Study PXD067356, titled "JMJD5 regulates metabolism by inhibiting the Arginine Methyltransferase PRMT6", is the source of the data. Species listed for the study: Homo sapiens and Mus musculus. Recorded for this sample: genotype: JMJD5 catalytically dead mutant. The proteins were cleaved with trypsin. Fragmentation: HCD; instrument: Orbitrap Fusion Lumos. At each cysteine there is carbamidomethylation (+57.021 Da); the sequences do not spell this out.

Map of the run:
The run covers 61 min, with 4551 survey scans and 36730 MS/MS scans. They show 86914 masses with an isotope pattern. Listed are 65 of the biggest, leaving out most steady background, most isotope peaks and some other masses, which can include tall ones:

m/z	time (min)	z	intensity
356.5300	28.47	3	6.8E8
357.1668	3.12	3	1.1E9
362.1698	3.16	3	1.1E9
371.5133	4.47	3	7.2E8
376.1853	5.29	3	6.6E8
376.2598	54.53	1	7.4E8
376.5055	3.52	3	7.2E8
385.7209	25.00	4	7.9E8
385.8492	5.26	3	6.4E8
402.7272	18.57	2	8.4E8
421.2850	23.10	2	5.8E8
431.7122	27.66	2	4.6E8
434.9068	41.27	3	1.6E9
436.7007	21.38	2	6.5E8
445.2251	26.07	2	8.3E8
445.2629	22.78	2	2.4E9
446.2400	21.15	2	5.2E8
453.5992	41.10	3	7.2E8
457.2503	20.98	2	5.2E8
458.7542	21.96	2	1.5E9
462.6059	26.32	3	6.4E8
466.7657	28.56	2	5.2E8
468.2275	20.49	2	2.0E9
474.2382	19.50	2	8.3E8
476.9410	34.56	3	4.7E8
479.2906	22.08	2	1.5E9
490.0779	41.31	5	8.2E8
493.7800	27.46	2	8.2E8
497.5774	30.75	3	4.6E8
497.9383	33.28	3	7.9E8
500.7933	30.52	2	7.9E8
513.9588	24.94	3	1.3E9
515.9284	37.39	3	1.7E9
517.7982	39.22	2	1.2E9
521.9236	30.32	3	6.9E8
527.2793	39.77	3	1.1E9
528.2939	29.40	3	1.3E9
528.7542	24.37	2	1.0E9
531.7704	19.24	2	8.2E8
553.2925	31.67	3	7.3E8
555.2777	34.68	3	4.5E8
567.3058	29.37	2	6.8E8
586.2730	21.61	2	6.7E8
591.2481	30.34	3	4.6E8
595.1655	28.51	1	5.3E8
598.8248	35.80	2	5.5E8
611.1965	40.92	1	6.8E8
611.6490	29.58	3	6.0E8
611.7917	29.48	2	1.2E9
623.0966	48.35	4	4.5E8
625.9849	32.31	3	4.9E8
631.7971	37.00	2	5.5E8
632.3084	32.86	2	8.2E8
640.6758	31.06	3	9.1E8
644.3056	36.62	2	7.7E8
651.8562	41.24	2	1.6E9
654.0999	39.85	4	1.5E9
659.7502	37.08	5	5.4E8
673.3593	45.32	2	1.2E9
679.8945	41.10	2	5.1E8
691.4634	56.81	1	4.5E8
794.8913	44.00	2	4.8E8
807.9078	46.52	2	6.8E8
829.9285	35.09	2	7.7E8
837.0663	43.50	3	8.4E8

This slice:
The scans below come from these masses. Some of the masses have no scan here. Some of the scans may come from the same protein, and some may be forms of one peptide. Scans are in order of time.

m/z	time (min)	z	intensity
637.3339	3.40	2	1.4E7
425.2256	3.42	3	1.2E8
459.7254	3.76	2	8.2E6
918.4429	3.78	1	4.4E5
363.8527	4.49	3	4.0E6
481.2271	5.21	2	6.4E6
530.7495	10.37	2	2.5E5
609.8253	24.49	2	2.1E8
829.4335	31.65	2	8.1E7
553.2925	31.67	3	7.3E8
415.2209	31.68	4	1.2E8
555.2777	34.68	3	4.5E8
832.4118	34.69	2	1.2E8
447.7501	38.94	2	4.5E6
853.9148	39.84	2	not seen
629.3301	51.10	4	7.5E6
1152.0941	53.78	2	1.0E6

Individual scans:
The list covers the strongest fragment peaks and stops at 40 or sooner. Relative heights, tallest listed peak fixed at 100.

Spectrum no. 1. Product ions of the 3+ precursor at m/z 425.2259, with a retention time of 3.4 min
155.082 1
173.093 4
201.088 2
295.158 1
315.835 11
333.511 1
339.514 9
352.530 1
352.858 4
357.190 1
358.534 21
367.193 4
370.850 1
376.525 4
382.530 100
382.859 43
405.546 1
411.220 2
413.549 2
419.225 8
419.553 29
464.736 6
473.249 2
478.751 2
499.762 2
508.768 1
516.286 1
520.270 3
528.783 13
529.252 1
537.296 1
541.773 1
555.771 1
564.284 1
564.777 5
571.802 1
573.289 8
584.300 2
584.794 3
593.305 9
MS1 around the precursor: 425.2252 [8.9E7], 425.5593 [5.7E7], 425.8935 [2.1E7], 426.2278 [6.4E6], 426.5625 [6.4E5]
Best candidate: AEAREREREK (90%)
Fragment matches: a2 (173.093), b2 (201.088), b6^2 (357.190), y8^3 (358.534), prec-H2O^3 (419.225), prec-NH3^3 (419.553), b8^2 (499.762), y8-NH3^2 (528.783), y8^2 (537.296), b9-NH3^2 (555.771), b9^2 (564.284), y9-NH3^2 (593.305)

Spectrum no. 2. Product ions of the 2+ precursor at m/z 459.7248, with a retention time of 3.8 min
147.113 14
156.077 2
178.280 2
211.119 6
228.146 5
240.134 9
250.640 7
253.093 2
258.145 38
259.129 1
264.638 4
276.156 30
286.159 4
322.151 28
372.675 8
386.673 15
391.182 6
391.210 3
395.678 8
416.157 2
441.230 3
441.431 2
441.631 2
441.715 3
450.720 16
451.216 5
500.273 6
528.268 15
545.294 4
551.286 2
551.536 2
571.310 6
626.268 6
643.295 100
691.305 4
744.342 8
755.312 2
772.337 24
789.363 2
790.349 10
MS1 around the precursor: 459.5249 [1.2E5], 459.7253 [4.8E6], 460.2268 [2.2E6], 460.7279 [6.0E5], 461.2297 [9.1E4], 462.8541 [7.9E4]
Best candidate: ARYHDEK (98%)
Fragment matches: y1 (147.113), b2-NH3 (211.119), b2 (228.146), HD internal (253.093), y2-H2O (258.145), y2-NH3 (259.129), b4^2 (264.638), y2 (276.156), b5^2 (322.151), b6^2 (386.673), y3 (391.182), b3 (391.210), YHD internal (416.157), prec-H2O^2 (450.720), prec-NH3^2 (451.216), a4 (500.273), b4 (528.268), b5-NH3 (626.268), b5 (643.295), y5 (691.305), a6 (744.342), b6-NH3 (755.312), b6 (772.337)

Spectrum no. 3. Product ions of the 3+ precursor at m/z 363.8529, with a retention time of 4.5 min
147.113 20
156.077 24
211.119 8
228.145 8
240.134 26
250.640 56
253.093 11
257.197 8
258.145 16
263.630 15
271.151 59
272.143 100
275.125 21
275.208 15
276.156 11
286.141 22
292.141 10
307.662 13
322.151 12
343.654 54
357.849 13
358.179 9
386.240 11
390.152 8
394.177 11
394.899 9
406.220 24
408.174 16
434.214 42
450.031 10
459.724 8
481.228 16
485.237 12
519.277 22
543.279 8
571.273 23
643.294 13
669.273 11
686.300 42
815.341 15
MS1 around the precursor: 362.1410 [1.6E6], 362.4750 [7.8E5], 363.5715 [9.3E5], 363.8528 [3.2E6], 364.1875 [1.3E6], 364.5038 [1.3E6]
Best candidate: [Carbamyl]-ARYHDEKK (85%)
Fragment matches: y1 (147.113), EK-H2O internal (240.134), HD internal (253.093), y2-H2O (257.197), EK internal (258.145), b2 (271.151), y2 (275.208), b4^2 (286.141), b5^2 (343.654), prec-H2O^3 (357.849), prec-NH3^3 (358.179), y3-H2O (386.240), a3 (406.220), b6^2 (408.174), b3 (434.214), y4 (519.277), a4 (543.279), b4 (571.273), b5-NH3 (669.273), b5 (686.300), b6 (815.341)

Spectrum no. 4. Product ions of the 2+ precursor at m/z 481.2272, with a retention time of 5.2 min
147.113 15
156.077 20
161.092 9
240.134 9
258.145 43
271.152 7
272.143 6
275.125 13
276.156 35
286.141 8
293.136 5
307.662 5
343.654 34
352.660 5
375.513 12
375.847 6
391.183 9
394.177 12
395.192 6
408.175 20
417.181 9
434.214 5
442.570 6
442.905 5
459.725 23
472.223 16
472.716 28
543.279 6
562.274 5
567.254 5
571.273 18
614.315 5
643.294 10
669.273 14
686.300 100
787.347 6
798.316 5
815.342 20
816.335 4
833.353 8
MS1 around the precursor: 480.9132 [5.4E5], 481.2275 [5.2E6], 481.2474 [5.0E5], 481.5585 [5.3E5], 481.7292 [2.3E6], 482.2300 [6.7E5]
Relative to scan 2, the neutral mass is about 43.00 Da heavier. Shared peaks include scan 2's y1, y2 and y3. Moved by the same mass, divided by the ion's charge: that scan's b2 to 271.152, b3 to 434.214, b4 to 571.273, b4^2 to 286.141, b5 to 686.300.
Best candidate: [Carbamyl]-ARYHDEK (90%)
Fragment matches: y1 (147.113), y2-H2O (258.145), b2 (271.152), y2 (276.156), b4^2 (286.141), b5^2 (343.654), y3 (391.183), b6^2 (408.175), b3 (434.214), prec-H2O^2 (472.223), prec-NH3^2 (472.716), a4 (543.279), b4 (571.273), b5-NH3 (669.273), b5 (686.300), a6 (787.347), b6-NH3 (798.316), b6 (815.342)

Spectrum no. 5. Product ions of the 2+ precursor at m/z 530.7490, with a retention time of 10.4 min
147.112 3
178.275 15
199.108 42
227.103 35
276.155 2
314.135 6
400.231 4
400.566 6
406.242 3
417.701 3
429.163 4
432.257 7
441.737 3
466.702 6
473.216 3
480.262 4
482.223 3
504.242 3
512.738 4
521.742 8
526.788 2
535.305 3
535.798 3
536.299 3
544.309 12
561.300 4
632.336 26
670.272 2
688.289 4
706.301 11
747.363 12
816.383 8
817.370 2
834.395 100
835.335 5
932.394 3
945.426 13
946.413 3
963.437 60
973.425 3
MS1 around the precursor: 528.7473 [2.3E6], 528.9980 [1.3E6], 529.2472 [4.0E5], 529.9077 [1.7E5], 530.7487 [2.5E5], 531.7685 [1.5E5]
Best candidate: PESDAEREK (99%)
Fragment matches: y1 (147.112), a2 (199.108), b2 (227.103), y2 (276.155), b3 (314.135), y7^2 (417.701), b4 (429.163), y3 (432.257), y8-H2O^2 (473.216), y8^2 (482.223), prec-H2O^2 (521.742), y4 (561.300), y5 (632.336), y6 (747.363), y7-H2O (816.383), y7-NH3 (817.370), y7 (834.395), y8-H2O (945.426), y8-NH3 (946.413), y8 (963.437)

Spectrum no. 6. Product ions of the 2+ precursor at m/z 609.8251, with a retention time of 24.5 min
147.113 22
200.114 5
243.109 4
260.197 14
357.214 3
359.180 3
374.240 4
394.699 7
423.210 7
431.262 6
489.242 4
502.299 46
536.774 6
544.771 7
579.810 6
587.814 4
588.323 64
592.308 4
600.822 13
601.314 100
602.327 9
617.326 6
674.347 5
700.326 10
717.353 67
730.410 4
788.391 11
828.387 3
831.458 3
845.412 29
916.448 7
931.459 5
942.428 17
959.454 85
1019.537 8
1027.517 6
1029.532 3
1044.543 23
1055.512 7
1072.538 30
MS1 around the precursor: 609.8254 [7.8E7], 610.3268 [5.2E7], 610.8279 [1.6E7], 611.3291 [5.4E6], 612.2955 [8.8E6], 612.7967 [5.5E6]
Best candidate: [Carbamyl]-RSTTLDAGNIK (75%)
Fragment matches: y1 (147.113), b1 (200.114), AGN internal (243.109), y2 (260.197), y3-NH3 (357.214), b6^2 (359.180), y3 (374.240), b7^2 (394.699), b8^2 (423.210), y4 (431.262), b4 (489.242), y5 (502.299), b10^2 (536.774), prec-H2O^2 (600.822), prec-NH3^2 (601.314), b5 (602.327), y6 (617.326), b6-NH3 (700.326), b6 (717.353), y7 (730.410), b7 (788.391), b8-NH3 (828.387), y8 (831.458), b8 (845.412), a9 (931.459), b9-NH3 (942.428), b9 (959.454), y10 (1019.537), a10 (1044.543), b10-NH3 (1055.512), b10 (1072.538)

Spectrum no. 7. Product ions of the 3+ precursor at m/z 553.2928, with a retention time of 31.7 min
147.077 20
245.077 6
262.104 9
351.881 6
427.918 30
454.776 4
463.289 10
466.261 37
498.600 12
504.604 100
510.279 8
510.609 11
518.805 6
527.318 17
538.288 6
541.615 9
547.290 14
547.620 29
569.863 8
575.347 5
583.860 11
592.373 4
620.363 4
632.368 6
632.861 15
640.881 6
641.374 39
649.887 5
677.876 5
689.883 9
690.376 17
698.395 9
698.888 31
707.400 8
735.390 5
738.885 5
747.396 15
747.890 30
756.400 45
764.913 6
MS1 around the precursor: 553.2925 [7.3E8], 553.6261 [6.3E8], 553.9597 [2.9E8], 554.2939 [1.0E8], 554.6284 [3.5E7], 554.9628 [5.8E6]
Best candidate: RRRTLLEQLDDDQ (99%)
Fragment matches: y1 (147.077), y2-NH3 (245.077), y2 (262.104), b7-NH3^2 (454.776), b7^2 (463.289), b8-NH3^2 (518.805), b8^2 (527.318), prec-H2O^3 (547.290), prec-NH3^3 (547.620), b9-NH3^2 (575.347), b9^2 (583.860), b10-H2O^2 (632.368), b10-NH3^2 (632.861), b10^2 (641.374), b11-H2O^2 (689.883), b11-NH3^2 (690.376), b11^2 (698.888), b12-H2O^2 (747.396), b12-NH3^2 (747.890), b12^2 (756.400)

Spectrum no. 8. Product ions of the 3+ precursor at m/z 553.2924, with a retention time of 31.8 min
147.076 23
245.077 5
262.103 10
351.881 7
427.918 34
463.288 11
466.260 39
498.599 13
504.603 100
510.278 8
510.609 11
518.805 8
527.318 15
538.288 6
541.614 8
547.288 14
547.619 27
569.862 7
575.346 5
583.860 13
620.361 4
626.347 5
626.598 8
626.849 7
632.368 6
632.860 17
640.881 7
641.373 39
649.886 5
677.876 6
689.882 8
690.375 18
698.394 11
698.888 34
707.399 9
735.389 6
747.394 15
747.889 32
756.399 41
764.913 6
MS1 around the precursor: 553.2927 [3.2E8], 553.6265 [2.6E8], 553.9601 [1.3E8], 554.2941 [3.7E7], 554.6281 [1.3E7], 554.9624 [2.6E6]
Same precursor as scan 7 and at about the same time. Recurring here: scan 7's b7^2, b8^2, b9^2, b10^2, b11^2, b12^2, y1 and y2.
Best candidate: RRRTLLEQLDDDQ (99%)
Fragment matches: y1 (147.076), y2-NH3 (245.077), y2 (262.103), b7^2 (463.288), b8-NH3^2 (518.805), b8^2 (527.318), prec-H2O^3 (547.288), prec-NH3^3 (547.619), b9-NH3^2 (575.346), b9^2 (583.860), b10-H2O^2 (632.368), b10-NH3^2 (632.860), b10^2 (641.373), b11-H2O^2 (689.882), b11-NH3^2 (690.375), b11^2 (698.888), b12-H2O^2 (747.394), b12-NH3^2 (747.889), b12^2 (756.399)

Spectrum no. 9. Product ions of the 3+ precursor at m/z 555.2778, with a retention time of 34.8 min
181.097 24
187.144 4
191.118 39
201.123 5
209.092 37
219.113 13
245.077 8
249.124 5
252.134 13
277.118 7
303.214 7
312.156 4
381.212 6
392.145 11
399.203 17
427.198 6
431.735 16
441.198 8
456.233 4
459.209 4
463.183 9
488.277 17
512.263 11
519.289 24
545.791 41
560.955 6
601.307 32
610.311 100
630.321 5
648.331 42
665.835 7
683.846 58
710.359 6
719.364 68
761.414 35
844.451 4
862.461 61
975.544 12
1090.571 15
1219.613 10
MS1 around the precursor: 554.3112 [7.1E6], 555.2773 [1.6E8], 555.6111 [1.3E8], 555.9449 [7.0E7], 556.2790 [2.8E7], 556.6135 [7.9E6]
Best candidate: EPAFEDITLESERK (99%)
Fragment matches: AF-CO internal (191.118), b2-H2O (209.092), AF internal (219.113), ED internal (245.077), FE-CO internal (249.124), FE internal (277.118), y2 (303.214), y6^2 (381.212), FED internal (392.145), b4-H2O (427.198), y7^2 (431.735), y11^3 (456.233), EDIT internal (459.209), AFED internal (463.183), y8^2 (488.277), y13^3 (512.263), y4 (519.289), y9^2 (545.791), y10-H2O^2 (601.307), y10^2 (610.311), y5-H2O (630.321), y5 (648.331), y11^2 (683.846), y12-H2O^2 (710.359), y12^2 (719.364), y6 (761.414), y7-H2O (844.451), y7 (862.461), y8 (975.544), y9 (1090.571), y10 (1219.613)

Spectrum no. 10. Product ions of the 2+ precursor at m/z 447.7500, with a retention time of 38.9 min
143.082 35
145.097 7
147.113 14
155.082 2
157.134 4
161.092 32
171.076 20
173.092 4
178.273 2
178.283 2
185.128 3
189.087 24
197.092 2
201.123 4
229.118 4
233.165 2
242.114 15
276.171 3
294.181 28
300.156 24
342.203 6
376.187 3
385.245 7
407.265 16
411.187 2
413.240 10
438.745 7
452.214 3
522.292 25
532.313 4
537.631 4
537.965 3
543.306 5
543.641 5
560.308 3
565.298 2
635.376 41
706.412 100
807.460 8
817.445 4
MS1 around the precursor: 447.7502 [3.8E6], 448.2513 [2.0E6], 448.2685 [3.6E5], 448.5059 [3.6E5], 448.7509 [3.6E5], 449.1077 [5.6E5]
Best candidate: STALDLFK (99%)
Fragment matches: TA-CO internal (145.097), y1 (147.113), TA-H2O internal (155.082), AL-CO internal (157.134), a2 (161.092), b2-H2O (171.076), TA internal (173.092), AL internal (185.128), b2 (189.087), LD-CO internal (201.123), LD internal (229.118), b3-H2O (242.114), y2-H2O (276.171), y2 (294.181), ALD internal (300.156), LDL internal (342.203), DLF internal (376.187), y3 (407.265), ALDL internal (413.240), prec-H2O^2 (438.745), y4 (522.292), y5 (635.376), y6 (706.412), y7 (807.460)

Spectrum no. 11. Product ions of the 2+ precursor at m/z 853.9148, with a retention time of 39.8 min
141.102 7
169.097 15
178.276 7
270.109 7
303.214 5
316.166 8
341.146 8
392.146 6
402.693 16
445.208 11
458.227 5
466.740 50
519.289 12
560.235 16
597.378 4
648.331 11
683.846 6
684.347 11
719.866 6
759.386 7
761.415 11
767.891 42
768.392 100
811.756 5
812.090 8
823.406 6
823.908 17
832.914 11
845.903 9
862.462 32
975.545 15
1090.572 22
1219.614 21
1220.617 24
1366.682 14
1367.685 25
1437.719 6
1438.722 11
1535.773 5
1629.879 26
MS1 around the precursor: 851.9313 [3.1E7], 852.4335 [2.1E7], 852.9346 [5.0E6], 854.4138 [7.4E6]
Relative to scan 9, this peptide measures about 43.00 Da heavier. Shared peaks include that scan's y4, y5, y6, y7, y8, y9, y10 and y11^2.
Best candidate: [Carbamyl]-EPAFEDITLESERK (90%)
Fragment matches: b2 (270.109), y2 (303.214), PAF internal (316.166), b3 (341.146), FED internal (392.146), PAFE internal (445.208), y4 (519.289), PAFED internal (560.235), y5 (648.331), y11^2 (683.846), y6 (761.415), y13^2 (767.891), y7 (862.462), y8 (975.545), y9 (1090.572), y10 (1219.614), y10+i (1220.617), y11 (1366.682), y12 (1437.719), y12+i (1438.722)

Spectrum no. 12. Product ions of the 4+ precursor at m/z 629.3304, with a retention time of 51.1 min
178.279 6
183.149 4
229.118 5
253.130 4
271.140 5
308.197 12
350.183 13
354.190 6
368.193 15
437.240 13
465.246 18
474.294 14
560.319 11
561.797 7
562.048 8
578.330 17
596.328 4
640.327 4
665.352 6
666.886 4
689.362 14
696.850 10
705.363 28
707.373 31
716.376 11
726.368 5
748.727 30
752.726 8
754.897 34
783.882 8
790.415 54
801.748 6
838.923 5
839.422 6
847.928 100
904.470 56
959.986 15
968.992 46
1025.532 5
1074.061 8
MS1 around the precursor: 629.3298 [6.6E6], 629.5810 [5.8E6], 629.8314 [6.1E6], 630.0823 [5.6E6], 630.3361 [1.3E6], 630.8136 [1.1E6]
Best candidate: QAAPPIELDAVW[Dioxidation]EDIRERFVK (90%)
Fragment matches: LD internal (229.118), b3-H2O (253.130), b3 (271.140), PPI internal (308.197), b4-H2O (350.183), b4 (368.193), PPIE internal (437.240), b5 (465.246), y7^2 (474.294), b6-H2O (560.319), y18^4 (561.797), y18^4+i (562.048), b6 (578.330), y9^2 (596.328), PPIELD internal (665.352), b7-H2O (689.362), y10-NH3^2 (696.850), y10^2 (705.363), b7 (707.373), y17^3 (716.376), y18^3 (748.727), y11^2 (754.897), y12^2 (790.415), y13-H2O^2 (838.923), y13-NH3^2 (839.422), y13^2 (847.928), y14^2 (904.470), y15-H2O^2 (959.986), y15^2 (968.992), y16^2 (1025.532), y17^2 (1074.061)

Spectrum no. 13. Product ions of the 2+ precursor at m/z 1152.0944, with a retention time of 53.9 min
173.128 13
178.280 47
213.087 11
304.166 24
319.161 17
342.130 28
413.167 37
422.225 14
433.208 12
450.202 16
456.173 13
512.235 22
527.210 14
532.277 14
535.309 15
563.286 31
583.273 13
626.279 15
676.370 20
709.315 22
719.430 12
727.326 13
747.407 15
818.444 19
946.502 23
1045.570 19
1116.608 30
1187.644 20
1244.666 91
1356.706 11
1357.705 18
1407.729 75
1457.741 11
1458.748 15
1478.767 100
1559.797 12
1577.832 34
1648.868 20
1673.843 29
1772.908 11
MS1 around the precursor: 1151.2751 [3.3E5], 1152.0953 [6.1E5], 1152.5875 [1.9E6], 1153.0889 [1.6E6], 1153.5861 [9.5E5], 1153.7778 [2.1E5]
Best candidate: GFVVEVNTTFEDFVAIISSTK (90%)
Fragment matches: b3 (304.166), y4 (422.225), b5 (532.277), y5 (535.309), y7 (719.430), y12 (1356.706), y12+i (1357.705), y13 (1457.741), y13+i (1458.748)
Probable second peptide in the scan: SINPDEAVAYGAAVQAAILMGDK/2 at m/z 1152.58, with y3 (319.161), y4 (450.202), y5 (563.286), y6 (676.370), b7 (727.326), y7 (747.407), y8 (818.444), y9 (946.502), y10 (1045.570), y11 (1116.608), y12 (1187.644), y13 (1244.666), y14 (1407.729), y15 (1478.767), y16 (1577.832), y17 (1648.868)

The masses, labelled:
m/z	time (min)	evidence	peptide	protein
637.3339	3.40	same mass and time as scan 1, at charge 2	AEAREREREK	PRPF40A (or a close relative)
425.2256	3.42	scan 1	AEAREREREK	PRPF40A (or a close relative)
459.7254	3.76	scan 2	ARYHDEK	PRPF40A
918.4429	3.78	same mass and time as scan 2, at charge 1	ARYHDEK	PRPF40A
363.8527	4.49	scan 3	[Carbamyl]-ARYHDEKK	PRPF40A
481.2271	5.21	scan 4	[Carbamyl]-ARYHDEK	PRPF40A
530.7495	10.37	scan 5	PESDAEREK	PRPF40A
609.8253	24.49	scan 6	[Carbamyl]-RSTTLDAGNIK (uncertain)	PRPF40A, if the peptide is right
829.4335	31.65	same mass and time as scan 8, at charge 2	RRRTLLEQLDDDQ	PRPF40A
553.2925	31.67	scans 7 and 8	RRRTLLEQLDDDQ	PRPF40A
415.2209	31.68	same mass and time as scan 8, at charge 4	RRRTLLEQLDDDQ	PRPF40A
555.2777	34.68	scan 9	EPAFEDITLESERK	PRPF40A
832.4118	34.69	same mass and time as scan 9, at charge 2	EPAFEDITLESERK	PRPF40A
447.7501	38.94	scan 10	STALDLFK	PRPF40A
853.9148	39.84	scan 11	[Carbamyl]-EPAFEDITLESERK	PRPF40A
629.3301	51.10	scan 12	QAAPPIELDAVW[Dioxidation]EDIRERFVK	PRPF40A
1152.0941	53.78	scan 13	GFVVEVNTTFEDFVAIISSTK	PRPF40A

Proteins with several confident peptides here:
- Scans 1, 2, 3, 4, 5, 7, 8, 9, 10, 11, 12 and 13: 9 peptides of Pre-mRNA-processing factor 40 homolog A (PRPF40A, O75400). These scans cover residues 655-662, 670-677, 687-707, 728-737, 756-790, 886-894 and 945-957 of its 957 residues. 1 of the peptides could also come from a close relative. Scan 6 may belong here too.